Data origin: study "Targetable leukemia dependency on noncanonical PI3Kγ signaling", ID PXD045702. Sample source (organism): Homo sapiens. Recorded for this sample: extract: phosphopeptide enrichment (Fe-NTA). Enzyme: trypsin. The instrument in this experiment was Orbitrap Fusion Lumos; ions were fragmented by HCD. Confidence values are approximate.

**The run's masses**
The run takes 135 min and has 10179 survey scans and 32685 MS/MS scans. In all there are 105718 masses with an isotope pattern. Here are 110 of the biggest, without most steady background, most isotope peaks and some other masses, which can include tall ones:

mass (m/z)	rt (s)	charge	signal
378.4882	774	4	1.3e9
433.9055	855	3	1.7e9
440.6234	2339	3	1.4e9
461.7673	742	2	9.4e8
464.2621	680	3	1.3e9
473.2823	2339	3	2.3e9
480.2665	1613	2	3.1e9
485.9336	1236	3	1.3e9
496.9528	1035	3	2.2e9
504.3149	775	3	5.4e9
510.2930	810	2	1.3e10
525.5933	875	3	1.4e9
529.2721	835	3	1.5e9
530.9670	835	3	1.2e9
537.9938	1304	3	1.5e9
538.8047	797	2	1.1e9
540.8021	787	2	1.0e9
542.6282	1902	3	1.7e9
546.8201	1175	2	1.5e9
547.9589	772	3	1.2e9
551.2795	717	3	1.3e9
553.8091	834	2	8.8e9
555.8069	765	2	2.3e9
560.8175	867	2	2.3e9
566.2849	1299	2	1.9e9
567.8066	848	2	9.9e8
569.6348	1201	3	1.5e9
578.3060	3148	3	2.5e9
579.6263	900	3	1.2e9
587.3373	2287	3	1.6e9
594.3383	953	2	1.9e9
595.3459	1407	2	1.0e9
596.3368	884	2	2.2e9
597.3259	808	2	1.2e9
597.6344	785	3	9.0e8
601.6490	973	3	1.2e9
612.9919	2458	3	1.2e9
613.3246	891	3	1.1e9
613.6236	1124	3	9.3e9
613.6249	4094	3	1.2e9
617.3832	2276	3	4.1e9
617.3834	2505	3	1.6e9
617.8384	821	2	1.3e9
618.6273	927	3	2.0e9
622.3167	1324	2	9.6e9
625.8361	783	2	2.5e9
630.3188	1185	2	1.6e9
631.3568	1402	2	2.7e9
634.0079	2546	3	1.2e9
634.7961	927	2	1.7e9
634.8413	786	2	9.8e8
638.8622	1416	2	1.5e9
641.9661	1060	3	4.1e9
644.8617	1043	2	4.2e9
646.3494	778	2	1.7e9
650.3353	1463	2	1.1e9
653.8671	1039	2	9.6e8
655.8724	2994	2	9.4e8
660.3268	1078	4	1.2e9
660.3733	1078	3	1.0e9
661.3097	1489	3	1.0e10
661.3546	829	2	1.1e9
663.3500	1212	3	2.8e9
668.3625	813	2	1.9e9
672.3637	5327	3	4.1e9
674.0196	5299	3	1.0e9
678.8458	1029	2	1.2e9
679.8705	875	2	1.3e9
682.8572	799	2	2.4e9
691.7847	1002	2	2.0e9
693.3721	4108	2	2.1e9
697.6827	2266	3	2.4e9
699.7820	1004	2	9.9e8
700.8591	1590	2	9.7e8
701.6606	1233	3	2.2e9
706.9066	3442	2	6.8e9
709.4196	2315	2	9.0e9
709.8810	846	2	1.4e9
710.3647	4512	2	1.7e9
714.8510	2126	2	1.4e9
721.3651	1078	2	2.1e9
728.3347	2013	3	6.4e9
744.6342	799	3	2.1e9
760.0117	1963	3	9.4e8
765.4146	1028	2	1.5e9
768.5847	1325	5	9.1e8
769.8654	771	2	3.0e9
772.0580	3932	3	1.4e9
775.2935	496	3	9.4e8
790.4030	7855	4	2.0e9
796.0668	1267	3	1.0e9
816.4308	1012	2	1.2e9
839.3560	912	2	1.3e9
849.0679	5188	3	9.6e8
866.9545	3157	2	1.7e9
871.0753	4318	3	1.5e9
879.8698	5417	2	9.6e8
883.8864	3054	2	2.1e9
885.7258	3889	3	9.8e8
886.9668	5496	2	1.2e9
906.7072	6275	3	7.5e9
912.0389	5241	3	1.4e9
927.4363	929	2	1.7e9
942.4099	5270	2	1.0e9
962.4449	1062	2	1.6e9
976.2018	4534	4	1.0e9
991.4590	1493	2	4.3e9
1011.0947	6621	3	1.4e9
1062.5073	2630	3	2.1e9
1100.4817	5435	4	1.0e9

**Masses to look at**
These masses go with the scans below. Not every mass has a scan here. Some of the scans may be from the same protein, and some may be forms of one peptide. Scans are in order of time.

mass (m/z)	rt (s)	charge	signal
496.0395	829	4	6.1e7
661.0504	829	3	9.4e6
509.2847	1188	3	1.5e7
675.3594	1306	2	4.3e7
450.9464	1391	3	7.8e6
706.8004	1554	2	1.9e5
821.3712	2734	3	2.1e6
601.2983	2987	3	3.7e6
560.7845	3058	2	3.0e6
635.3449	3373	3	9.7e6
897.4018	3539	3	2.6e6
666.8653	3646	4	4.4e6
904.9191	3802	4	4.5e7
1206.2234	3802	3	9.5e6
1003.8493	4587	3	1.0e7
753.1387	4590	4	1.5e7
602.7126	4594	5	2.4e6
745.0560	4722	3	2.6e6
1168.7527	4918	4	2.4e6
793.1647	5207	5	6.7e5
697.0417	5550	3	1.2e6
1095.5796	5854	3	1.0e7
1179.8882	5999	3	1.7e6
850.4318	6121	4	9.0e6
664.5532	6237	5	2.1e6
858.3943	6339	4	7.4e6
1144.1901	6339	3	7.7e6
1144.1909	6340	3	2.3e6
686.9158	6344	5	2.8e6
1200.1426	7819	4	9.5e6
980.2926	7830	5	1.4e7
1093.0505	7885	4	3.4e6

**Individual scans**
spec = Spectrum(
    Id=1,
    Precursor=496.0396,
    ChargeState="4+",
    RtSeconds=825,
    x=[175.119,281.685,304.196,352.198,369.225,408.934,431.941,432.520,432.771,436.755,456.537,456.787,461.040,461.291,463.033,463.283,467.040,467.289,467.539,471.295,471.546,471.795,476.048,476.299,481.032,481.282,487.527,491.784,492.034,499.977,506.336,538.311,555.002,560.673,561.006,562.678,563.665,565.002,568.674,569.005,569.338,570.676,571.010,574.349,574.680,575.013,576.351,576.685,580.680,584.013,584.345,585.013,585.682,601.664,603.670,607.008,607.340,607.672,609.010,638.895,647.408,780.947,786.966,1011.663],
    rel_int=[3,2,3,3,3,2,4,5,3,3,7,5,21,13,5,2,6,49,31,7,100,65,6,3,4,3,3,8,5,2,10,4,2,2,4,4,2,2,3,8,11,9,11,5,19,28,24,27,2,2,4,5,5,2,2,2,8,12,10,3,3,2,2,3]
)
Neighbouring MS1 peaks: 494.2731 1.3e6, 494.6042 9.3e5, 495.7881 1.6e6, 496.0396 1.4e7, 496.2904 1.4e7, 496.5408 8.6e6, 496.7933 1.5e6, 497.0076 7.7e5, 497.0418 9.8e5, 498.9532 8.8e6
Marked peaks:
175.119,y(1)
352.198,y(3)-NH3
369.225,y(3)
408.934,y(8)+++
436.755,b(5)-H3PO4++
471.546,precursor-H3PO4++++
471.795,precursor-H3PO4++++ 13C
491.784,precursor-NH3++++
492.034,precursor-NH3++++ 13C
506.336,y(6)++
538.311,b(8)+++
647.408,y(9)-H3PO4++
1011.663,y(6)
Top candidate: (tmtpro)-RES(ph)GRPIK(tmtpro)PPR
P(correct): 98%
Protein: Bromodomain-containing protein 2 (BRD2, P25440)

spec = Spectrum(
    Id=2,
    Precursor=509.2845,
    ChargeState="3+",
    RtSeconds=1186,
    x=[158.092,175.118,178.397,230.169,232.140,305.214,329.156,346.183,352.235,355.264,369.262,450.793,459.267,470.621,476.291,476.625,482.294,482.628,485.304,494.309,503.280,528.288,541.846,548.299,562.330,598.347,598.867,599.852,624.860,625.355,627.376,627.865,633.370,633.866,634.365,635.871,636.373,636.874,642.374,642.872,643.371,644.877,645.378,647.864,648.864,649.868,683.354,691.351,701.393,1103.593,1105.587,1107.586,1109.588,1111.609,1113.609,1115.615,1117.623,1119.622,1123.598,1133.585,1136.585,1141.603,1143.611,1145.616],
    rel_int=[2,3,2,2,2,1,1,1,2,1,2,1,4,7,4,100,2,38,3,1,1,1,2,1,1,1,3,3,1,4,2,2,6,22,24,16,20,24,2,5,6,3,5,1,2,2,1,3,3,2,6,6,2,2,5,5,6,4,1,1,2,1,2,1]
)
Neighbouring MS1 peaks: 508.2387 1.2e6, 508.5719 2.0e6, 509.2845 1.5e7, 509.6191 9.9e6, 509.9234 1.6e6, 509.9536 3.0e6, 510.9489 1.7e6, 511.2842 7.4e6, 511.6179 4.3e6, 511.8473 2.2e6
Marked peaks:
158.092,y(1)-NH3
175.118,y(1)
232.140,y(2)
305.214,whole tag
329.156,y(3)-NH3
346.183,y(3)
369.262,b(1)++
450.793,b(2)++
459.267,y(4)
476.625,precursor-H3PO4+++
485.304,b(3)-H3PO4++
503.280,precursor-H2O+++
528.288,y(5)-H3PO4
541.846,b(4)-H3PO4++
598.867,b(5)-H3PO4++
627.376,b(6)-H3PO4++
691.351,y(6)-H3PO4
Top candidate: (tmtpro)-K(tmtpro)YS(ph)LNGR
P(correct): 99%
Protein: Nuclear factor of activated T-cells, cytoplasmic 1 (NFATC1, O95644)

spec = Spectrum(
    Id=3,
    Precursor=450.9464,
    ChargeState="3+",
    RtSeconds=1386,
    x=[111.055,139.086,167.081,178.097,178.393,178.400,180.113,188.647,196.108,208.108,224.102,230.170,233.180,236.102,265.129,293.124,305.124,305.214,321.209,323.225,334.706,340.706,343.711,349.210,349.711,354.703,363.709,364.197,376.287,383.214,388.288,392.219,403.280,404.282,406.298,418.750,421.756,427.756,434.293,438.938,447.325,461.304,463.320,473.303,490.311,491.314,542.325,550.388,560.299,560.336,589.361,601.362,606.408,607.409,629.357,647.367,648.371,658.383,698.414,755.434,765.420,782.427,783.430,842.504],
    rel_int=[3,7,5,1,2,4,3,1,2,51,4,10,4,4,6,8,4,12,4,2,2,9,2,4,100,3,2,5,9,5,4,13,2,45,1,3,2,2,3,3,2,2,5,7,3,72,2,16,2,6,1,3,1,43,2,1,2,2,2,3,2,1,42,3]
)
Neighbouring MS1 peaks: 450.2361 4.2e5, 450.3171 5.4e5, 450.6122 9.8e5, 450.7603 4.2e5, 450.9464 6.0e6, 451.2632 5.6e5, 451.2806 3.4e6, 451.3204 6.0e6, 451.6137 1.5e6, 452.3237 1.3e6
Marked peaks: -
Top candidate: no reliable match

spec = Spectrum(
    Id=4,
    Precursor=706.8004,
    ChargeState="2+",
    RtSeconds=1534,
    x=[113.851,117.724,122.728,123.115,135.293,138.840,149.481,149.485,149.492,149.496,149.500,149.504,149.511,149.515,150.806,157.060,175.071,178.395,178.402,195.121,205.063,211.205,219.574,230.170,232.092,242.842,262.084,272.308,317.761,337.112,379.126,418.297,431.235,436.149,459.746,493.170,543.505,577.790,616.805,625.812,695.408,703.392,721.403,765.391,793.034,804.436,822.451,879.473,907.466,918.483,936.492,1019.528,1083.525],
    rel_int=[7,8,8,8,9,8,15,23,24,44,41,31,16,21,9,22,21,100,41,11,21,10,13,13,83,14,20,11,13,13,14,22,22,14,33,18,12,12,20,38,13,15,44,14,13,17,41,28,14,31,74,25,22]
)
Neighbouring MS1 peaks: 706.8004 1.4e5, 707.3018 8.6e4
Marked peaks:
175.071,y(2)-H3PO4
232.092,y(3)-H3PO4
262.084,int. GGM(ox)
379.126,y(4)-H3PO4
418.297,b(1)
436.149,y(5)-H3PO4
493.170,y(6)-H3PO4
703.392,b(4)-H2O
721.403,b(4)
804.436,b(5)-H2O
822.451,b(5)
879.473,b(6)
918.483,b(7)-H2O
936.492,b(7)
1019.528,b(8)-CH4SO
1083.525,b(8)
Top candidate: (tmtpro)-LSSETGGM(ox)GS(ph)S
P(correct): 90%
Competing matches: (tmtpro)-LSSETGGM(ox)GSS(ph) [10%]
Protein: Poly(rC)-binding protein 2 (PCBP2, Q15366)

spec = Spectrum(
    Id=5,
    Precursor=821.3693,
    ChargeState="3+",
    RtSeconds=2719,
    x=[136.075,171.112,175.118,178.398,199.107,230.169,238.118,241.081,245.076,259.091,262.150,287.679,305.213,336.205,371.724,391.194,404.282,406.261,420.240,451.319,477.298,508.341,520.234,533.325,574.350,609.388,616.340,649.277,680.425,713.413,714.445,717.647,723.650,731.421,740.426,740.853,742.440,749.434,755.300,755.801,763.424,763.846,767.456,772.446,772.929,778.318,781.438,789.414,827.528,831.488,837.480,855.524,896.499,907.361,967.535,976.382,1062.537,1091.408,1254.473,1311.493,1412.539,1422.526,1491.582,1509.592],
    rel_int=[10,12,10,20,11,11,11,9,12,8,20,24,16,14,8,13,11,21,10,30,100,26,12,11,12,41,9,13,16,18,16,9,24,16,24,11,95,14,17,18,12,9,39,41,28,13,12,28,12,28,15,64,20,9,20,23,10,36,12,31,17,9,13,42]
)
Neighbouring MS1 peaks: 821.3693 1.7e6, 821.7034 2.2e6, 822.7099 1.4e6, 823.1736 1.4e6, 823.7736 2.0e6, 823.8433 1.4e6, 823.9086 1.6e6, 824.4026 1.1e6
Marked peaks:
136.075,immonium Y
171.112,int. PT-CO
175.118,y(1)
199.107,int. PT
241.081,int. EE-H2O
259.091,int. EE
262.150,y(2)
305.213,whole tag
391.194,y(3)
406.261,b(1)
477.298,b(2)
520.234,y(4)
574.350,b(3)
649.277,y(5)
714.445,a(5)
742.440,b(5)
755.300,y(13)-H3PO4++
755.801,y(13)-H3PO4++ 13C
778.318,y(6)
827.528,a(6)
855.524,b(6)
907.361,y(7)
976.382,y(8)-H3PO4
1091.408,y(9)-H3PO4
1254.473,y(10)-H3PO4
1311.493,y(11)-H3PO4
1412.539,y(12)-H3PO4
1509.592,y(13)-H3PO4
Top candidate: (tmtpro)-TAPPALPTGYDS(ph)EEEEESR
P(correct): 99%
Protein: Bromodomain-containing protein 2 (BRD2, P25440)

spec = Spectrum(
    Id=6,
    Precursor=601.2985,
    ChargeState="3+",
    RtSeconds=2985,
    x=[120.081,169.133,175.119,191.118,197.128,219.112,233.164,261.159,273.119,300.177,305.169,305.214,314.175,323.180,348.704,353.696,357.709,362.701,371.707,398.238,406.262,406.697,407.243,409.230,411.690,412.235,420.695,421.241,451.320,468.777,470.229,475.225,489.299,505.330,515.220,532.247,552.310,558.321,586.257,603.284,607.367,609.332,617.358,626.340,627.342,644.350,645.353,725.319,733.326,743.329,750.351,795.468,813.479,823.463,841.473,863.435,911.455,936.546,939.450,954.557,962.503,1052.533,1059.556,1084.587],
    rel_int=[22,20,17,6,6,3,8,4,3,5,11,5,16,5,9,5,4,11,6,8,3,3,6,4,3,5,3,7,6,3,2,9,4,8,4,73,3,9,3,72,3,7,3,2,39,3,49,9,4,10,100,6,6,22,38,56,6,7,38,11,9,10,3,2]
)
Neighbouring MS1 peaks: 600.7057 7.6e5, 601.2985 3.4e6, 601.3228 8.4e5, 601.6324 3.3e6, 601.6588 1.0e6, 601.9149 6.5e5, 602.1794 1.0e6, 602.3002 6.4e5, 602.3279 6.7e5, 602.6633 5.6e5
Marked peaks:
120.081,immonium F
169.133,int. PV-CO
175.119,y(1)
191.118,int. FA-CO
197.128,int. PV
219.112,int. FA
233.164,int. IF-CO
261.159,int. IF
273.119,y(2)-NH3
305.214,whole tag
475.225,y(4)
489.299,b(2)
515.220,y(5)-NH3
532.247,y(5)
558.321,b(3)-H3PO4
586.257,y(6)-NH3
603.284,y(6)
645.353,b(4)-H3PO4
725.319,b(4)-H2O
733.326,y(7)-NH3
743.329,b(4)
750.351,y(7)
841.473,b(6)-H3PO4
863.435,y(8)
911.455,a(6)
939.450,b(6)
954.557,b(7)-H3PO4
962.503,y(9)
1052.533,b(7)
1059.556,y(10)
Top candidate: (tmtpro)-PSS(ph)SPVIFAGGQDR
P(correct): 65%
Competing matches: (tmtpro)-PSSS(ph)PVIFAGGQDR [25%]; (tmtpro)-PS(ph)SSPVIFAGGQDR [5%]
Protein: Poly(rC)-binding protein 2 (PCBP2, Q15366)

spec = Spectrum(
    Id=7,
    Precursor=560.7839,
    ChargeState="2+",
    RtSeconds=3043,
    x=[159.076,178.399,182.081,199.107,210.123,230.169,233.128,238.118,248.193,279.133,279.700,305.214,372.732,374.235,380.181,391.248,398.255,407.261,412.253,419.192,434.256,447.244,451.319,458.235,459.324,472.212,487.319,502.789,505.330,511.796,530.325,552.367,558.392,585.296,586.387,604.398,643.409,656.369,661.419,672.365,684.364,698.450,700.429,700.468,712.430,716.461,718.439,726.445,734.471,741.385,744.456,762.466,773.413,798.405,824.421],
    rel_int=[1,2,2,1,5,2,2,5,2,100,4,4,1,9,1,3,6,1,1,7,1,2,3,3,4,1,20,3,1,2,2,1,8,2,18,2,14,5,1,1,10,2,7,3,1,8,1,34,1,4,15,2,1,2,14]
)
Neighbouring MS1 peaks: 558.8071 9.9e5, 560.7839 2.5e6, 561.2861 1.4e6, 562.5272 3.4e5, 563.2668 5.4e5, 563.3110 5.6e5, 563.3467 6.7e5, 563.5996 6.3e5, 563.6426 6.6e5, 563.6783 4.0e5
Marked peaks:
159.076,int. GT
182.081,y(1)
199.107,int. TP
279.133,y(2)
305.214,whole tag
380.181,y(3)
419.192,y(4)-H2O
472.212,b(1)
487.319,b(2)-H3PO4
511.796,precursor-H3PO4++
585.296,b(2)
586.387,b(3)-H3PO4
643.409,b(4)-H3PO4
656.369,a(3)
684.364,b(3)
741.385,b(4)
744.456,b(5)-H3PO4
824.421,b(5)-H2O
Top candidate: (tmtpro)-S(ph)LVGTPY
P(correct): 99%
Protein: Serine/threonine-protein kinase PAK 4 (PAK4, O96013) (or a close relative)

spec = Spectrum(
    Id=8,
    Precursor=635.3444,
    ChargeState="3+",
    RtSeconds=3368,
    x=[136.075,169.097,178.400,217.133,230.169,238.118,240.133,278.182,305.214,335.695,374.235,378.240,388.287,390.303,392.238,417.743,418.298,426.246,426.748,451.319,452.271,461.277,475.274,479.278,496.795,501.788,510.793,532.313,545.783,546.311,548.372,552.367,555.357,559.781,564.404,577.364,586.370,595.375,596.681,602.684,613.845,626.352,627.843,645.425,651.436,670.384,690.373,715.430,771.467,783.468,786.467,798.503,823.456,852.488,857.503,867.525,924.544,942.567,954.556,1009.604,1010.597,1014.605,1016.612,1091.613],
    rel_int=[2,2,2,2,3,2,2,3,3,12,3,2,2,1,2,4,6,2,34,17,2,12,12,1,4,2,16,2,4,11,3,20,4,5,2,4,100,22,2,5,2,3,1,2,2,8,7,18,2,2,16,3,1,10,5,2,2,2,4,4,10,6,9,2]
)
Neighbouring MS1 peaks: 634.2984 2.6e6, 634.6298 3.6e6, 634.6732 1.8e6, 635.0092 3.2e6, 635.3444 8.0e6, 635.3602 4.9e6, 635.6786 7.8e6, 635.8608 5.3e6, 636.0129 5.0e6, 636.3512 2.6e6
Marked peaks:
136.075,immonium Y
169.097,int. PA
240.133,int. PAA
278.182,b(2)++
305.214,whole tag
335.695,b(3)++
390.303,a(1)
392.238,b(4)++
418.298,b(1)
426.748,b(5)-H3PO4++
451.319,y(1)
475.274,b(6)-H3PO4++
510.793,b(7)-H3PO4++
546.311,b(8)-H3PO4++
552.367,y(2)
555.357,b(2)
559.781,b(7)++
602.684,precursor-H3PO4+++
626.352,y(9)-H3PO4++
627.843,b(9)-H3PO4++
670.384,b(3)
715.430,y(3)
783.468,b(4)
786.467,y(4)
852.488,b(5)-H3PO4
857.503,y(5)
954.556,y(6)
1091.613,b(8)-H3PO4
Top candidate: (tmtpro)-LHDLS(ph)PAAYTK(tmtpro)
P(correct): 99%
Protein: Nuclear factor of activated T-cells, cytoplasmic 1 (NFATC1, O95644)

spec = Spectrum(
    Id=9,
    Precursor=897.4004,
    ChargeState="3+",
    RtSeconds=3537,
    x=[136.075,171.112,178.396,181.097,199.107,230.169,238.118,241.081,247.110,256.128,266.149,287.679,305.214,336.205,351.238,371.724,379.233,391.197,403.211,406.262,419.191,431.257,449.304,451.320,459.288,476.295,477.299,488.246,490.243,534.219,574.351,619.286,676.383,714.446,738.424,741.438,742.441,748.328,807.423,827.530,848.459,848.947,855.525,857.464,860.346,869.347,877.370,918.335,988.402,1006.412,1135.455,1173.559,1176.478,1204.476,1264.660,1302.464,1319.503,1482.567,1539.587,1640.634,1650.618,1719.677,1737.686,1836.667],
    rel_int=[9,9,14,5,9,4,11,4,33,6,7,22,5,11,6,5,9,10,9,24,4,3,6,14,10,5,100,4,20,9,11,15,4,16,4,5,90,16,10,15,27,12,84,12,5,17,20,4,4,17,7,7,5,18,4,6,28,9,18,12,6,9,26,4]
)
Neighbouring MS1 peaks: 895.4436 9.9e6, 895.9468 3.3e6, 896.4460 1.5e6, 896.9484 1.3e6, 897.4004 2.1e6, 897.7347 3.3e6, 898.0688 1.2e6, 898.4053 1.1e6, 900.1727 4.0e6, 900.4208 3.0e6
Relative to scan 5, this peptide measures about 228.09 Da heavier. Recurring here: that scan's b(1), b(2), b(3), b(5) and b(6). Moved by the same mass: scan 5's y(1) to 403.211 (y(3) here), y(2) to 490.243 (y(4) here), y(3) to 619.286 (y(5) here), y(4) to 748.328 (y(6) here), y(5) to 877.370 (y(7) here).
Marked peaks:
136.075,immonium Y
171.112,int. PT-CO
181.097,int. PT-H2O
199.107,int. PT
238.118,int. PTG-H2O
247.110,y(2)
256.128,int. PTG
266.149,int. APP
305.214,whole tag
379.233,int. PPAL
403.211,y(3)
406.262,b(1)
419.191,int. PTGY
449.304,a(2)
459.288,b(2)-H2O
477.299,b(2)
490.243,y(4)
534.219,int. PTGYD
574.351,b(3)
619.286,y(5)
714.446,a(5)
742.441,b(5)
748.328,y(6)
827.530,a(6)
855.525,b(6)
860.346,y(7)-NH3
869.347,y(15)-H3PO4++
877.370,y(7)
918.335,y(15)++
988.402,y(8)-H2O
1006.412,y(8)
1135.455,y(9)
1173.559,b(19)-H3PO4++
1204.476,y(10)-H3PO4
1302.464,y(10)
1319.503,y(11)-H3PO4
1482.567,y(12)-H3PO4
1539.587,y(13)-H3PO4
1640.634,y(14)-H3PO4
1737.686,y(15)-H3PO4
Top candidate: (tmtpro)-TAPPALPTGYDS(ph)EEEEESRPM
P(correct): 99%
Protein: Bromodomain-containing protein 2 (BRD2, P25440)

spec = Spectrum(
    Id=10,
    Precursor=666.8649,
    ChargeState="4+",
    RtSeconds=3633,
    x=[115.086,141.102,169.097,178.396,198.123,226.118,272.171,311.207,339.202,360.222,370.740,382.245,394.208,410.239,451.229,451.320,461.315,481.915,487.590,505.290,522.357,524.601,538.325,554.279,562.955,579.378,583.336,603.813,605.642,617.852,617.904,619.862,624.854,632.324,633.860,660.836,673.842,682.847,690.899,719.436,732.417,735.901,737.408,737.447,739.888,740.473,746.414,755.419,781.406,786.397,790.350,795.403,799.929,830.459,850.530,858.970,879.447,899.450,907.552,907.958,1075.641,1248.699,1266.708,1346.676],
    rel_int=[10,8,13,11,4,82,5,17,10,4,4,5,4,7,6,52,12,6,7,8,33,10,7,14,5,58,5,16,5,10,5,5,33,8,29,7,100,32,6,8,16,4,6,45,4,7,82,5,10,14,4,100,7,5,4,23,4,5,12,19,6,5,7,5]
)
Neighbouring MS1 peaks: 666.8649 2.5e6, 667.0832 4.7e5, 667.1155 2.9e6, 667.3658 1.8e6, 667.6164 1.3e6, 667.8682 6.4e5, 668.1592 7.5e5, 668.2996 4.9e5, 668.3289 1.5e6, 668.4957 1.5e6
Marked peaks:
141.102,int. PA-CO
169.097,int. PA
198.123,int. PQ-CO
226.118,int. PQ
339.202,int. PAGL
360.222,y(5)-H2O++
370.740,b(4)-H3PO4++
394.208,int. PQPA
410.239,int. PAGLA
451.229,int. PQPAG
451.320,y(1)
461.315,b(1)
505.290,b(7)-H3PO4++
522.357,y(2)
538.325,y(9)++
554.279,b(7)++
579.378,y(3)
583.336,b(9)-H3PO4++
603.813,b(8)++
632.324,b(9)++
633.860,b(10)-H3PO4++
673.842,b(10)-H2O++
682.847,b(10)++
719.436,y(5)-H2O
737.447,y(5)
740.473,b(4)-H3PO4
746.414,b(12)-H3PO4++
786.397,b(12)-H2O++
795.403,b(12)++
830.459,b(14)-H3PO4++
850.530,y(6)
858.970,b(15)-H3PO4++
879.447,b(14)++
899.450,b(15)-NH3++
907.552,y(7)
907.958,b(15)++
1075.641,y(9)
1266.708,b(10)-H3PO4
1346.676,b(10)-H2O
Top candidate: (tmtpro)-RPLS(ph)GPDVGTPQPAGLASGAK(tmtpro)
P(correct): 99%
Protein: Serine/threonine-protein kinase PAK 4 (PAK4, O96013)

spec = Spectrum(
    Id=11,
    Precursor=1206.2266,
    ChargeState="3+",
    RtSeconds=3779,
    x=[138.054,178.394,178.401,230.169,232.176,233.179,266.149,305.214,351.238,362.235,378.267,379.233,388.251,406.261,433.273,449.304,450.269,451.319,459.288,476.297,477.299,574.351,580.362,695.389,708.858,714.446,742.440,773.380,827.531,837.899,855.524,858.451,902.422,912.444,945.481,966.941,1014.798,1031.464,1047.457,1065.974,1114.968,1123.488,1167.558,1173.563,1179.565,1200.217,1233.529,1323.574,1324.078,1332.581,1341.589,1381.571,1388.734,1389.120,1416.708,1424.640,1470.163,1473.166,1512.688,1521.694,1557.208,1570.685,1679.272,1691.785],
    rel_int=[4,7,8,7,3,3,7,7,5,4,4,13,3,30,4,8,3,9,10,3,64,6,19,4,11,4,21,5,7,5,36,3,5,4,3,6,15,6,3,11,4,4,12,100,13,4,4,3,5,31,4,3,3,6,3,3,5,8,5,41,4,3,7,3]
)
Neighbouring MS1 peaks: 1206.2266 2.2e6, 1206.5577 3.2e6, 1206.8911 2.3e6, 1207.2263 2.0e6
Relative to scan 9, the neutral mass is about 926.48 Da heavier. The peaks in common include that scan's b(1), b(2), b(3), b(5) and b(6). Moved by the same mass, divided by the ion's charge: that scan's y(4) to 1416.708 (y(9) here), y(15)++ to 1381.571 (y(20)++ here).
Marked peaks:
266.149,int. APP
305.214,whole tag
378.267,a(1)
379.233,int. PPAL
406.261,b(1)
449.304,a(2)
451.319,y(1)
459.288,b(2)-H2O
477.299,b(2)
574.351,b(3)
580.362,y(2)
695.389,y(3)
708.858,y(9)++
714.446,a(5)
742.440,b(5)
773.380,y(10)++
827.531,a(6)
837.899,y(11)++
855.524,b(6)
858.451,y(4)
902.422,y(12)++
945.481,y(5)
966.941,y(13)++
1031.464,y(14)++
1047.457,y(24)+++
1065.974,y(15)-H3PO4++
1114.968,y(15)++
1123.488,y(16)-H3PO4++
1200.217,precursor-H2O+++
1233.529,y(18)-H3PO4++
1332.581,y(20)-H3PO4++
1381.571,y(20)++
1388.734,b(11)
1389.120,y(21)-H3PO4++
1416.708,y(9)
1424.640,y(22)-H3PO4++
1470.163,b(24)-H3PO4++
1473.166,y(23)-H3PO4++
1521.694,y(24)-H3PO4++
1557.208,y(25)-H3PO4++
1570.685,y(24)++
Top candidate: (tmtpro)-TAPPALPTGYDS(ph)EEEEESRPMSYDEK(tmtpro)
P(correct): 99%
Protein: Bromodomain-containing protein 2 (BRD2, P25440)

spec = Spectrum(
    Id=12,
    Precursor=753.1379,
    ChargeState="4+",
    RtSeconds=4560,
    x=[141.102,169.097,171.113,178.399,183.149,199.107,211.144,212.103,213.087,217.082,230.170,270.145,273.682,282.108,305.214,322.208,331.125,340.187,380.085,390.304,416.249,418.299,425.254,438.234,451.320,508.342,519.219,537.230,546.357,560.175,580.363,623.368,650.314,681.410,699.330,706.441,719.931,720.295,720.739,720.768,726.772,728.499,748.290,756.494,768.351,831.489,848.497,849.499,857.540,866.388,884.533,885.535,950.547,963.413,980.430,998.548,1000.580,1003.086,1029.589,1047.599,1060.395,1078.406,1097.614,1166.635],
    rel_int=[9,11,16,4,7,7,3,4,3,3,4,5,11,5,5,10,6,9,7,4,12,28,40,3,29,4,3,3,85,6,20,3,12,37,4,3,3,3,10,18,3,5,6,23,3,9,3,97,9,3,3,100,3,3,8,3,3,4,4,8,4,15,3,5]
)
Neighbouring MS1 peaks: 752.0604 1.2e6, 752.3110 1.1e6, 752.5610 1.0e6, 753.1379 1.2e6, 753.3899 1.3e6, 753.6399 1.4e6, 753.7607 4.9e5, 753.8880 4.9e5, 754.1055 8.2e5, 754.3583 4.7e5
Marked peaks:
141.102,int. PA-CO
169.097,int. PA
171.113,int. GL
183.149,int. PL-CO
199.107,int. PT
211.144,int. PL
212.103,int. NP
213.087,int. PD
217.082,int. SE
270.145,int. TPA
305.214,whole tag
331.125,int. SEN
340.187,int. PLE
380.085,int. PDS(ph)
390.304,a(1)
416.249,y(5)-H2O++
418.299,b(1)
425.254,y(5)++
451.320,y(1)
546.357,b(2)
580.363,y(2)
681.410,y(3)
728.499,a(4)
756.494,b(4)
831.489,y(5)-H2O
849.499,y(5)
857.540,a(5)
885.535,b(5)
950.547,y(6)
1029.589,y(7)-H2O
1047.599,y(7)
1097.614,b(7)
1166.635,b(8)-H3PO4
Top candidate: (tmtpro)-IQPLEPDS(ph)PTGLSENPTPATEK(tmtpro)
P(correct): 90%
Competing matches: (tmtpro)-IQPLEPDSPTGLS(ph)ENPTPATEK(tmtpro) [5%]
Protein: Zinc finger and BTB domain-containing protein 21 (ZBTB21, Q9ULJ3)

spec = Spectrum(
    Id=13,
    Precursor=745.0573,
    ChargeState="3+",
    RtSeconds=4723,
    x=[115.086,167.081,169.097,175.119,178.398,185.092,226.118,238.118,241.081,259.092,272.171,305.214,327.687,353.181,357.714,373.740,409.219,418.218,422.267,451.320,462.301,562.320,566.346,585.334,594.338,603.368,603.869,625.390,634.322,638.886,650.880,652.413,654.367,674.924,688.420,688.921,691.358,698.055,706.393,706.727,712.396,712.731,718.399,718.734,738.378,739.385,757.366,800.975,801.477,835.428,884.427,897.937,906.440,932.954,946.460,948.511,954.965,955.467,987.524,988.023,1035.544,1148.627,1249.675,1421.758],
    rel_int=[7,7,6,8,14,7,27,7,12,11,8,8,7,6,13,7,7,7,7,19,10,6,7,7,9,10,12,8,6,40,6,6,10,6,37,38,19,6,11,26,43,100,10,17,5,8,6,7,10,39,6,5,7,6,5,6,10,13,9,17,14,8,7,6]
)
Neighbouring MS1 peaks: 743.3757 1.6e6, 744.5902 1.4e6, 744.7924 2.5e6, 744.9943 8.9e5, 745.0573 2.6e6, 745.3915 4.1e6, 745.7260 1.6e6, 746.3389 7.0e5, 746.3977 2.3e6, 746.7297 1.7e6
Marked peaks:
175.119,y(1)
305.214,whole tag
357.714,b(4)-H3PO4++
409.219,y(3)
418.218,y(7)++
594.338,b(9)-H3PO4++
634.322,y(5)-NH3
650.880,b(10)-H3PO4++
691.358,b(10)-NH3++
712.396,precursor-H3PO4+++
712.731,precursor-H3PO4+++ 13C
738.378,y(6)
739.385,precursor-NH3+++
835.428,y(7)
948.511,y(8)
1035.544,y(9)
1148.627,y(10)
1249.675,y(11)
1421.758,y(13)
Top candidate: (tmtpro)-RSPS(ph)TATLSLPSLEAYR
P(correct): 65%
Competing matches: (tmtpro)-RS(ph)PSTATLSLPSLEAYR [30%]
Protein: Nuclear factor of activated T-cells, cytoplasmic 1 (NFATC1, O95644)

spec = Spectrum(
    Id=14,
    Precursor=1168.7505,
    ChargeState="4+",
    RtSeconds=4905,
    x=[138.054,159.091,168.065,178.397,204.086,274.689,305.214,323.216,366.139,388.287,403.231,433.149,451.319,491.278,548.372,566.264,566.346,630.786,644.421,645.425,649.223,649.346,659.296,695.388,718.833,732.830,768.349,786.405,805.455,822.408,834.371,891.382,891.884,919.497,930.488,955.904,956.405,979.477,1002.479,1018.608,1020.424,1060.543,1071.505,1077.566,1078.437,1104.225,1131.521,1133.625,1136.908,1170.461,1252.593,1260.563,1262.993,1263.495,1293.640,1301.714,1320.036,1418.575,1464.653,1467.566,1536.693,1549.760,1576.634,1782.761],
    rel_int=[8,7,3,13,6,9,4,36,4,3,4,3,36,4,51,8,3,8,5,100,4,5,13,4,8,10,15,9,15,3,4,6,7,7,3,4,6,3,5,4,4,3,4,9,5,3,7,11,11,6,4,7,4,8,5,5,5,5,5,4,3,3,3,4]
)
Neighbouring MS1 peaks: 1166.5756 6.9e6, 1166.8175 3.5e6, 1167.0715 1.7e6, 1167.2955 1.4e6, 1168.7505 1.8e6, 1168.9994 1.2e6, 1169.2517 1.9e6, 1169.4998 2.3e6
Marked peaks:
159.091,immonium W
274.689,y(2)++
305.214,whole tag
323.216,y(3)++
403.231,y(4)++
433.149,int. GTNC(cam)
451.319,y(1)
491.278,b(2)
548.372,y(2)
566.264,b(8)++
630.786,b(9)++
645.425,y(3)
649.346,b(4)
659.296,b(10)++
732.830,b(11)++
768.349,b(12)++
786.405,b(5)
805.455,y(4)
891.382,b(14)++
891.884,b(14)++ 13C
919.497,y(5)
955.904,b(15)++
956.405,b(15)++ 13C
1002.479,b(7)
1020.424,b(16)++
1060.543,y(7)-NH3
1077.566,y(7)
1078.437,y(35)++++
1131.521,b(8)
1260.563,b(9)
1262.993,b(21)-H3PO4++
1263.495,b(21)-H3PO4++ 13C
1293.640,y(9)
1464.653,b(11)
1467.566,b(24)-NH3++
Top candidate: (tmtpro)-GEGTHSEEEGFAMDEEDS(ph)DGELNTWELSEGTNC(cam)PPK(tmtpro)
P(correct): 90%
Competing matches: (tmtpro)-GEGTHSEEEGFAMDEEDSDGELNT(ph)WELSEGTNC(cam)PPK(tmtpro) [10%]
Protein: Coordinator of PRMT5 and differentiation stimulator (COPRS, Q9NQ92)

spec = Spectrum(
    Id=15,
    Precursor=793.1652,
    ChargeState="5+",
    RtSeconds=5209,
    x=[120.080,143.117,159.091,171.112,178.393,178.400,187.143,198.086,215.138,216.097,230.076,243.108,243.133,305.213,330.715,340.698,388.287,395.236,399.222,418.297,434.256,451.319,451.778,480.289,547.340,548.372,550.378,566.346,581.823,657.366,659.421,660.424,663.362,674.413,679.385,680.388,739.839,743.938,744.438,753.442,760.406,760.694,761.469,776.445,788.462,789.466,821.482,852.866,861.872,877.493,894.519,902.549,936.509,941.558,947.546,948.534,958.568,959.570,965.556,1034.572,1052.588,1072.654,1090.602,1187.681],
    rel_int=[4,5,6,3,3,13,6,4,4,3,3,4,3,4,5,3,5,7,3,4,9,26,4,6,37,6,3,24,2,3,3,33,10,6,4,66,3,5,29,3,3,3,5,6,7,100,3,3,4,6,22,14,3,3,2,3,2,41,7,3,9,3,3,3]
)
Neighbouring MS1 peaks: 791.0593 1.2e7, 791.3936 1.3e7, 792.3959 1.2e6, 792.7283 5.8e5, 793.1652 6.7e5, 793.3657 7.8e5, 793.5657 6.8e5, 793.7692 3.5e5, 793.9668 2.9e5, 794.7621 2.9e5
Marked peaks:
143.117,int. LG-CO
171.112,int. LG
187.143,int. TL-CO
198.086,int. TN-H2O
215.138,int. TL
216.097,int. TN
230.076,int. DN
243.108,int. NQ
243.133,int. LE
305.213,whole tag
340.698,y(3)++
399.222,int. LGID
434.256,b(1)
451.319,y(1)
547.340,b(2)
566.346,y(2)
581.823,y(8)-H2O++
660.424,b(3)
663.362,y(3)-NH3
680.388,y(3)
761.469,a(4)
776.445,y(4)-NH3
789.466,b(4)
877.493,y(5)-NH3
894.519,y(5)
902.549,b(5)
941.558,b(6)-H2O
947.546,y(6)-H2O
948.534,y(6)-NH3
959.570,b(6)
965.556,y(6)
1034.572,y(7)-H2O
1052.588,y(7)
1072.654,b(7)
1187.681,b(8)
Top candidate: (tmtpro)-ELLELGIDNEDS(ph)EHENDDDTNQSATLNDK(tmtpro)
P(correct): 55%
Competing matches: (tmtpro)-ELLELGIDNEDSEHENDDDT(ph)NQSATLNDK(tmtpro) [30%]; (tmtpro)-ELLELGIDNEDSEHENDDDTNQS(ph)ATLNDK(tmtpro) [15%]
Protein: E3 ubiquitin-protein ligase UBR5 (UBR5, O95071)

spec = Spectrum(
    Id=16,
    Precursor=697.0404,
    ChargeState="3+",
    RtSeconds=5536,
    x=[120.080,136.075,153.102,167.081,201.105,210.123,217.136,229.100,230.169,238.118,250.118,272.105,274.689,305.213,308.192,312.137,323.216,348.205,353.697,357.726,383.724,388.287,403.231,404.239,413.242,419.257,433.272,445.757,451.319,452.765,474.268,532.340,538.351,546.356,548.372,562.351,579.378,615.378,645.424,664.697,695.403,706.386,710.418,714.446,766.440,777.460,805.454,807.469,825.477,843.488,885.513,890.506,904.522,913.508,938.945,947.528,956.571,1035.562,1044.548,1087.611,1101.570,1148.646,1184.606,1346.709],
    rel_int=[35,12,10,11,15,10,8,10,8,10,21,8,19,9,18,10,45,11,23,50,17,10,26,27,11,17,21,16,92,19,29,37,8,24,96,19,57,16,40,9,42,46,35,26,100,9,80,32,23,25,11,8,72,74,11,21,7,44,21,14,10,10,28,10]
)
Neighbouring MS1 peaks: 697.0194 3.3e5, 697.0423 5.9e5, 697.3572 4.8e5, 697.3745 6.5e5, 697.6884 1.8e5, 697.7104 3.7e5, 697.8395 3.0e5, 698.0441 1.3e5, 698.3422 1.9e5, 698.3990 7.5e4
Marked peaks:
274.689,y(2)++
305.213,whole tag
323.216,y(3)++
357.726,y(4)-H3PO4++
433.272,b(1)
451.319,y(1)
546.356,b(2)
548.372,y(2)
645.424,y(3)
706.386,b(3)
714.446,y(4)-H3PO4
777.460,a(4)
805.454,b(4)
843.488,y(5)-H3PO4
904.522,b(5)
956.571,y(6)-H3PO4
1035.562,b(6)
1087.611,y(7)-H3PO4
1148.646,b(7)
1346.709,b(9)-H3PO4
Top candidate: (tmtpro)-QIC(cam)VVMLES(ph)PPK(tmtpro)
P(correct): 99%
Protein: a variant or close relative of Poly(rC)-binding protein 2 (PCBP2, Q15366)

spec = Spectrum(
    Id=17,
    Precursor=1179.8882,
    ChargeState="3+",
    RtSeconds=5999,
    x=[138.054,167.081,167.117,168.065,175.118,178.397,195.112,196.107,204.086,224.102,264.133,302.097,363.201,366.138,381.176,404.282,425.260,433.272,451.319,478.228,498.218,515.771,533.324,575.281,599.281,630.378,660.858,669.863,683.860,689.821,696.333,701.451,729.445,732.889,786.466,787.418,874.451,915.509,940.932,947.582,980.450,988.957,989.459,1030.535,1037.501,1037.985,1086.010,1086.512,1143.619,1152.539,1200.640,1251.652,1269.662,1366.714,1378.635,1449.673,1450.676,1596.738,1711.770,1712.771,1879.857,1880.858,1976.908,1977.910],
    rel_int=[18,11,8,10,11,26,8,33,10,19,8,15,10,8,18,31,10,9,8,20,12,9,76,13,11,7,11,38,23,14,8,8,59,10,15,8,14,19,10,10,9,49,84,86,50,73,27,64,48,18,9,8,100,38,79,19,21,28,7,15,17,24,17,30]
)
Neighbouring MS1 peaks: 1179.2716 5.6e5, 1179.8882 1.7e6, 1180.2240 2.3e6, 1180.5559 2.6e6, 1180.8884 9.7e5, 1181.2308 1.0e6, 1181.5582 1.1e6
Marked peaks:
167.117,int. PP-CO
175.118,y(1)
195.112,int. PP
302.097,int. GED
363.201,int. PPPA
381.176,int. PPAD
404.282,b(1)
425.260,y(3)
478.228,int. PPPAD
498.218,int. PVGED
533.324,b(2)
575.281,int. PPPPAD
599.281,int. PPADFA
630.378,b(3)
689.821,y(11)++
701.451,a(4)
729.445,b(4)
786.466,b(5)
787.418,y(6)
874.451,y(7)
915.509,b(6)
980.450,y(17)-NH3++
988.957,y(17)++
989.459,y(17)++ 13C
1030.535,b(7)
1086.010,y(19)++
1086.512,y(19)++ 13C
1143.619,b(8)
1152.539,y(9)
1200.640,b(9)
1269.662,b(10)-H3PO4
1366.714,b(11)-H3PO4
1378.635,y(11)
1449.673,y(12)
1450.676,y(12) 13C
1596.738,y(13)
1711.770,y(14)
1879.857,y(16)
1880.858,y(16) 13C
1976.908,y(17)
1977.910,y(17) 13C
Top candidate: (tmtpro)-VEPVGEDLGS(ph)PPPPADFAPEDYSSFQHIR
P(correct): 99%
Protein: Nuclear factor of activated T-cells, cytoplasmic 1 (NFATC1, O95644)

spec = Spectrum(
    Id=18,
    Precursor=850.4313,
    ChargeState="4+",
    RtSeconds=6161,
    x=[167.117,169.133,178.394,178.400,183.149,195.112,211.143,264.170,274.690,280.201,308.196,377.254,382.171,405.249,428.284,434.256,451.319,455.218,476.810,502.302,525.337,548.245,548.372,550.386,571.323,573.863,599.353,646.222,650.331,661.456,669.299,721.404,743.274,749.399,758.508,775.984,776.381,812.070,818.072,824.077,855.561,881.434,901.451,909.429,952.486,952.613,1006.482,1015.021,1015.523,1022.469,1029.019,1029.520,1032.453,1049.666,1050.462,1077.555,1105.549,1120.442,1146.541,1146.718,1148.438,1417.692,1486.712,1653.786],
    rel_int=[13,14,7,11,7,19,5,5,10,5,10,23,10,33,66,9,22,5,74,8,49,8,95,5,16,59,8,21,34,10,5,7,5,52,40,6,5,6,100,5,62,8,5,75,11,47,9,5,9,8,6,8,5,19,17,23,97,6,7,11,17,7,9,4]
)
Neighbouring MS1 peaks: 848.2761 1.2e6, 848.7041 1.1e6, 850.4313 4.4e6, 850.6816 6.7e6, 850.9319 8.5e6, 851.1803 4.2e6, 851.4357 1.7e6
Marked peaks:
167.117,int. PP-CO
183.149,int. PL-CO
195.112,int. PP
211.143,int. PL
274.690,y(2)++
308.196,int. PPL
405.249,int. PPPL
428.284,y(5)++
434.256,b(1)
451.319,y(1)
476.810,y(6)++
502.302,int. PPPLP
525.337,y(7)++
548.372,y(2)
573.863,y(8)++
599.353,int. PPPLPP
650.331,b(3)
661.456,y(3)
669.299,int. PS(ph)PPPL
721.404,a(4)
749.399,b(4)
758.508,y(4)
775.984,y(12)++
855.561,y(5)
881.434,a(5)
909.429,b(5)
952.613,y(6)
1006.482,b(6)
1049.666,y(7)
1077.555,a(7)
1105.549,b(7)
1146.718,y(8)
1417.692,b(10)
1486.712,b(11)-H3PO4
Top candidate: (tmtpro)-ESEVC(cam)PVPTNS(ph)PS(ph)PPPLPPPPPLPK(tmtpro)
P(correct): 95%
Protein: Zinc finger and BTB domain-containing protein 21 (ZBTB21, Q9ULJ3)

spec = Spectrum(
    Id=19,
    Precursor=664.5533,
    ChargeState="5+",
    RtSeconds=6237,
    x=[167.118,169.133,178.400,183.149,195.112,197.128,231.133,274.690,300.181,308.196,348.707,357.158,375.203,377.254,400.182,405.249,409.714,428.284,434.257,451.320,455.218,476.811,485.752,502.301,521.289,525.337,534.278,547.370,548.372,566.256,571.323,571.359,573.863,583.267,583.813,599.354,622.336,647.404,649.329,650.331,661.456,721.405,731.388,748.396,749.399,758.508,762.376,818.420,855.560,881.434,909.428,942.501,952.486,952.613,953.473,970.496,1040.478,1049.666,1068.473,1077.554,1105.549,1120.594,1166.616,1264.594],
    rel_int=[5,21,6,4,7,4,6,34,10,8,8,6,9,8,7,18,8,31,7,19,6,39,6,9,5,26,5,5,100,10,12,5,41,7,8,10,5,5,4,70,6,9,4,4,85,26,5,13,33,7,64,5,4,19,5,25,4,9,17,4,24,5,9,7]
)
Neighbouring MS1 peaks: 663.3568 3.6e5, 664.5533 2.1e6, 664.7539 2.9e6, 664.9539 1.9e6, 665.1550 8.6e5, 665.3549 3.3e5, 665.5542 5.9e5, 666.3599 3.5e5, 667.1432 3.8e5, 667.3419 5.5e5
Marked peaks:
167.118,int. PP-CO
169.133,int. PV-CO
195.112,int. PP
197.128,int. PV
274.690,y(2)++
308.196,int. PPL
357.158,int. VC(cam)P
405.249,int. PPPL
428.284,y(5)++
434.257,b(1)
451.320,y(1)
476.811,y(6)++
502.301,int. PPPLP
521.289,b(2)
525.337,y(7)++
548.372,y(2)
573.863,y(8)++
599.354,int. PPPLPP
622.336,a(3)
650.331,b(3)
661.456,y(3)
721.405,a(4)
731.388,b(4)-H2O
749.399,b(4)
758.508,y(4)
855.560,y(5)
881.434,a(5)
909.428,b(5)
952.613,y(6)
1049.666,y(7)
1077.554,a(7)
1105.549,b(7)
Top candidate: (tmtpro)-ESEVC(cam)PVPTNS(ph)PSPPPLPPPPPLPK(tmtpro)
P(correct): 50%
Competing matches: (tmtpro)-ESEVC(cam)PVPTNSPS(ph)PPPLPPPPPLPK(tmtpro) [45%]
Protein: Zinc finger and BTB domain-containing protein 21 (ZBTB21, Q9ULJ3)

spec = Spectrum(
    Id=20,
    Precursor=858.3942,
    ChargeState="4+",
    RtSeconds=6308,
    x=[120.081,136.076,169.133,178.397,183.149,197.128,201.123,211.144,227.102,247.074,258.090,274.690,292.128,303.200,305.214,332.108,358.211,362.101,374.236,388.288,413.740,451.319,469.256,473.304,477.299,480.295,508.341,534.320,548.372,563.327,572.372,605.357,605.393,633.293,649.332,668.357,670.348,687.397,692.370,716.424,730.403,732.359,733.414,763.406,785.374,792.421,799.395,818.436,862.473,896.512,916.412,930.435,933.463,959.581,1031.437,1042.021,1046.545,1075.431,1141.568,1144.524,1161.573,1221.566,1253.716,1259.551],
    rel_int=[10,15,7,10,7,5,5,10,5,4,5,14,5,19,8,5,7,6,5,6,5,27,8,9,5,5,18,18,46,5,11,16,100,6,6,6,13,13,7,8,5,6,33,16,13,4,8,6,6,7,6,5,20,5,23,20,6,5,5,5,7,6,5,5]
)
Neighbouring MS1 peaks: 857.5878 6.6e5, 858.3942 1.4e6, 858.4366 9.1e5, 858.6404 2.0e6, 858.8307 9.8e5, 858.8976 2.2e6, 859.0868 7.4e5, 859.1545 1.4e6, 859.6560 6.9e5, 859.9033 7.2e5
Marked peaks:
120.081,immonium F
136.076,immonium Y
183.149,int. PL-CO
211.144,int. PL
247.074,int. DM
292.128,int. YQ
303.200,y(3)++
305.214,whole tag
332.108,int. DDT
358.211,int. PLF
362.101,int. DMD
451.319,y(1)
473.304,b(2)-H3PO4
508.341,y(2)
572.372,b(3)-H3PO4
605.393,y(3)
649.332,int. PLFYQ
670.348,b(3)
687.397,b(4)-H3PO4
716.424,y(4)-NH3
785.374,b(4)
818.436,b(5)-H3PO4
896.512,y(5)
916.412,b(5)
933.463,b(6)-H3PO4
1031.437,b(6)
1046.545,b(7)-H3PO4
1144.524,b(7)
1161.573,b(8)-H3PO4
1253.716,y(8)
1259.551,b(8)
Top candidate: (tmtpro)-S(ph)VVDMDLDDTDDGDDNAPLFYQPGK(tmtpro)
P(correct): 99%
Protein: E3 ubiquitin-protein ligase UBR5 (UBR5, O95071)

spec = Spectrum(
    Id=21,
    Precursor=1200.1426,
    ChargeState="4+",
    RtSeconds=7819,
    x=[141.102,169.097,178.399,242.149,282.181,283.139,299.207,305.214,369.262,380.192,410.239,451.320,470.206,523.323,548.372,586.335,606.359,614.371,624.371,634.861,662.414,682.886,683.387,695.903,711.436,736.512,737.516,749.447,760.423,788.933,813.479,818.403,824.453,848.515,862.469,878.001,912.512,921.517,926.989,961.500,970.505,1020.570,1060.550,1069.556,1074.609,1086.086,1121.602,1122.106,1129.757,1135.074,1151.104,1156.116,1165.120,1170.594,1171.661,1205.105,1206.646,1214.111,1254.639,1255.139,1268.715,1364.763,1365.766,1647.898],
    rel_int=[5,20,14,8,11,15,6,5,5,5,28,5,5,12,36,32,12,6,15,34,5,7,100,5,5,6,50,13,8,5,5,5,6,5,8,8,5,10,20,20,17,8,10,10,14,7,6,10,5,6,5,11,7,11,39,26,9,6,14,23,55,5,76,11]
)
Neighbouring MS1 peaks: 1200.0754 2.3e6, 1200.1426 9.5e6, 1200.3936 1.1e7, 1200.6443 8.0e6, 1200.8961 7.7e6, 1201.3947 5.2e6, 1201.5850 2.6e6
Marked peaks:
141.102,int. PA-CO
169.097,int. PA
242.149,int. LQ
282.181,int. PAL
283.139,int. PAN
305.214,whole tag
369.262,b(1)++
380.192,int. PANP
410.239,int. PALQ
451.320,y(1)
523.323,int. PALQL
548.372,y(2)
586.335,y(8)++
614.371,b(5)++
624.371,int. PALQLT
634.861,y(9)++
662.414,y(3)
683.387,y(10)++
695.903,b(6)++
711.436,b(7)-H3PO4++
737.516,b(1)
749.447,y(4)
760.423,b(7)++
788.933,b(8)++
813.479,b(9)-H3PO4++
824.453,y(13)++
848.515,y(5)
862.469,b(9)++
878.001,b(10)-H3PO4++
921.517,b(11)-H3PO4++
926.989,b(10)++
961.500,b(11)-H2O++
970.505,b(11)++
1020.570,b(13)-H3PO4++
1060.550,b(13)-H2O++
1069.556,b(13)++
1074.609,y(7)
1086.086,b(14)-H3PO4++
1121.602,b(15)-H3PO4++
1122.106,b(15)-H3PO4++ 13C
1129.757,b(5)-H3PO4
1135.074,b(14)++
1165.120,b(16)-H3PO4++
1170.594,b(15)++
1171.661,y(8)
1205.105,b(16)-H2O++
1214.111,b(16)++
1254.639,b(17)-H2O++
1255.139,b(17)-NH3++
1268.715,y(9)
1365.766,y(10)
1647.898,y(13)
Top candidate: (tmtpro)-K(tmtpro)PS(ph)LLYEGFESPTMASVPALQLTPANPPPPEVSNPK(tmtpro) with an M+1 precursor
P(correct): 98%
Protein: Bromodomain-containing protein 2 (BRD2, P25440)

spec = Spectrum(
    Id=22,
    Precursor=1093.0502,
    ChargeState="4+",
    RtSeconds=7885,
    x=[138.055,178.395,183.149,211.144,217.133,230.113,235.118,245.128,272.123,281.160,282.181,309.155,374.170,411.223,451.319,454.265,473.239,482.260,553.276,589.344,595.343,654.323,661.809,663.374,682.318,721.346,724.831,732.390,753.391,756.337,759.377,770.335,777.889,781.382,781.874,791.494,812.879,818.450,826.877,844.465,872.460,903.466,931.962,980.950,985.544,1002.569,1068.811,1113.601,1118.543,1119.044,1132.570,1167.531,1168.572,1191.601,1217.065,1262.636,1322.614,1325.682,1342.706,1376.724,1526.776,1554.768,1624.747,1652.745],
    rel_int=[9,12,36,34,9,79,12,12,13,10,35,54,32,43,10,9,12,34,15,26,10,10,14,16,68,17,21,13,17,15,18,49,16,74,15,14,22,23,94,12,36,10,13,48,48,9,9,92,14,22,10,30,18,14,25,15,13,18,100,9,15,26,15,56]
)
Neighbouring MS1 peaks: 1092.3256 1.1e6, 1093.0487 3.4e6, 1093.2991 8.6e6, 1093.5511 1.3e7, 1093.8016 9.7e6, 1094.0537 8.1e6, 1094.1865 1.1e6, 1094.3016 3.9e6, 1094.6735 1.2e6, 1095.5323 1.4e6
Marked peaks:
183.149,int. IP-CO
211.144,int. IP
217.133,int. PF-CO
230.113,y(2)
235.118,int. PH
245.128,int. PF
272.123,int. AEA
282.181,int. PLA
309.155,int. PPN
374.170,int. PFE
411.223,int. PLAE
473.239,int. PFEV
482.260,int. PLAEA
553.276,int. PPNPF
589.344,int. PHLLQ
595.343,int. PLAEAI
661.809,b(8)++
663.374,b(3)
682.318,int. PPNPFE
721.346,b(10)-H3PO4++
732.390,b(4)-H3PO4
770.335,b(10)++
777.889,b(11)-H3PO4++
818.450,y(7)
826.877,b(11)++
931.962,b(14)-H3PO4++
980.950,b(14)++
1118.543,b(17)-H3PO4++
1119.044,b(17)-H3PO4++ 13C
1132.570,y(10)
1167.531,b(17)++
1217.065,b(18)++
1322.614,b(8)
1325.682,y(12)-NH3
1342.706,y(12)
1554.768,b(11)-H3PO4
1624.747,a(11)
1652.745,b(11)
Top candidate: (tmtpro)-RSDS(ph)MTFLGC(cam)IPPNPFEVPLAEAIPLADQPHLLQPN
P(correct): 50%
Competing matches: (tmtpro)-RSDSMT(ph)FLGC(cam)IPPNPFEVPLAEAIPLADQPHLLQPN [35%]
Protein: E3 ubiquitin-protein ligase UBR5 (UBR5, O95071)

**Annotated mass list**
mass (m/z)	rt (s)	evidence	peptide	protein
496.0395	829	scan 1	(tmtpro)-RES(ph)GRPIK(tmtpro)PPR	BRD2
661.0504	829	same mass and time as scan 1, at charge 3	(tmtpro)-RES(ph)GRPIK(tmtpro)PPR	BRD2
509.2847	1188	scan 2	(tmtpro)-K(tmtpro)YS(ph)LNGR	NFATC1
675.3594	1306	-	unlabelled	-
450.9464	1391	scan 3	unlabelled	-
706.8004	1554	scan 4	(tmtpro)-LSSETGGM(ox)GS(ph)S (site uncertain)	PCBP2
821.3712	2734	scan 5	(tmtpro)-TAPPALPTGYDS(ph)EEEEESR	BRD2
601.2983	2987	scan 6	(tmtpro)-PSS(ph)SPVIFAGGQDR (site uncertain)	PCBP2
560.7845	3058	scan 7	(tmtpro)-S(ph)LVGTPY	PAK4 (or a close relative)
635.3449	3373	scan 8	(tmtpro)-LHDLS(ph)PAAYTK(tmtpro)	NFATC1
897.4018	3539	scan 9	(tmtpro)-TAPPALPTGYDS(ph)EEEEESRPM	BRD2
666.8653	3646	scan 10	(tmtpro)-RPLS(ph)GPDVGTPQPAGLASGAK(tmtpro)	PAK4
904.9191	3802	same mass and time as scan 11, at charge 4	(tmtpro)-TAPPALPTGYDS(ph)EEEEESRPMSYDEK(tmtpro)	BRD2
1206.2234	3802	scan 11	(tmtpro)-TAPPALPTGYDS(ph)EEEEESRPMSYDEK(tmtpro)	BRD2
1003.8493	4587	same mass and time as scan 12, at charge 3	(tmtpro)-IQPLEPDS(ph)PTGLSENPTPATEK(tmtpro) (site uncertain)	ZBTB21
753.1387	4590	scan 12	(tmtpro)-IQPLEPDS(ph)PTGLSENPTPATEK(tmtpro) (site uncertain)	ZBTB21
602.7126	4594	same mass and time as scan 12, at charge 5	(tmtpro)-IQPLEPDS(ph)PTGLSENPTPATEK(tmtpro) (site uncertain)	ZBTB21
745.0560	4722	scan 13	(tmtpro)-RSPS(ph)TATLSLPSLEAYR (site uncertain)	NFATC1
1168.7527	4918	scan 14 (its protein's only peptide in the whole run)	(tmtpro)-GEGTHSEEEGFAMDEEDS(ph)DGELNTWELSEGTNC(cam)PPK(tmtpro) (site uncertain)	COPRS (rests on one peptide)
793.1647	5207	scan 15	(tmtpro)-ELLELGIDNEDS(ph)EHENDDDTNQSATLNDK(tmtpro) (site uncertain)	UBR5
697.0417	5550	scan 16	(tmtpro)-QIC(cam)VVMLES(ph)PPK(tmtpro)	a variant or close relative of PCBP2
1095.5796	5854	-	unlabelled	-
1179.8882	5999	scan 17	(tmtpro)-VEPVGEDLGS(ph)PPPPADFAPEDYSSFQHIR	NFATC1
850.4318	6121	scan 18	(tmtpro)-ESEVC(cam)PVPTNS(ph)PS(ph)PPPLPPPPPLPK(tmtpro)	ZBTB21
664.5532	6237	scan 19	(tmtpro)-ESEVC(cam)PVPTNS(ph)PSPPPLPPPPPLPK(tmtpro) (site uncertain)	ZBTB21
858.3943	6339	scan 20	(tmtpro)-S(ph)VVDMDLDDTDDGDDNAPLFYQPGK(tmtpro)	UBR5
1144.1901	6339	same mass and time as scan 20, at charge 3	(tmtpro)-S(ph)VVDMDLDDTDDGDDNAPLFYQPGK(tmtpro)	UBR5
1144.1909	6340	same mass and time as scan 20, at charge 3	(tmtpro)-S(ph)VVDMDLDDTDDGDDNAPLFYQPGK(tmtpro)	UBR5
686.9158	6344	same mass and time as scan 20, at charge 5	(tmtpro)-S(ph)VVDMDLDDTDDGDDNAPLFYQPGK(tmtpro)	UBR5
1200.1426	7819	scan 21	(tmtpro)-K(tmtpro)PS(ph)LLYEGFESPTMASVPALQLTPANPPPPEVSNPK(tmtpro) with an M+1 precursor	BRD2
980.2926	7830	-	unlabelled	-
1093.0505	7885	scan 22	(tmtpro)-RSDS(ph)MTFLGC(cam)IPPNPFEVPLAEAIPLADQPHLLQPN (site uncertain)	UBR5

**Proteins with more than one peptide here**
- Scans 1, 5, 9, 11 and 21: 5 peptides of Bromodomain-containing protein 2 (BRD2, P25440). These scans cover residues 35-70, 318-328 and 622-647 of its 801 residues.
- Scans 2, 8, 13 and 17: 4 peptides of Nuclear factor of activated T-cells, cytoplasmic 1 (NFATC1, O95644). These scans cover residues 150-166, 267-273, 350-378 and 768-778 of its 943 residues.
- Scans 4, 6 and 16: 3 peptides of Poly(rC)-binding protein 2 (PCBP2, Q15366) or of its close relatives.
- Scans 7 and 10: 2 peptides of Serine/threonine-protein kinase PAK 4 (PAK4, O96013). These scans cover residues 178-198 and 474-480 of its 591 residues. 1 of the peptides could also come from a close relative.
- Scans 12, 18 and 19: 2 peptides of Zinc finger and BTB domain-containing protein 21 (ZBTB21, Q9ULJ3). These scans cover residues 971-1017 of its 1066 residues.
- Scans 15, 20 and 22: 3 peptides of E3 ubiquitin-protein ligase UBR5 (UBR5, O95071). These scans cover residues 1979-2007, 2025-2060 and 2486-2510 of its 2799 residues.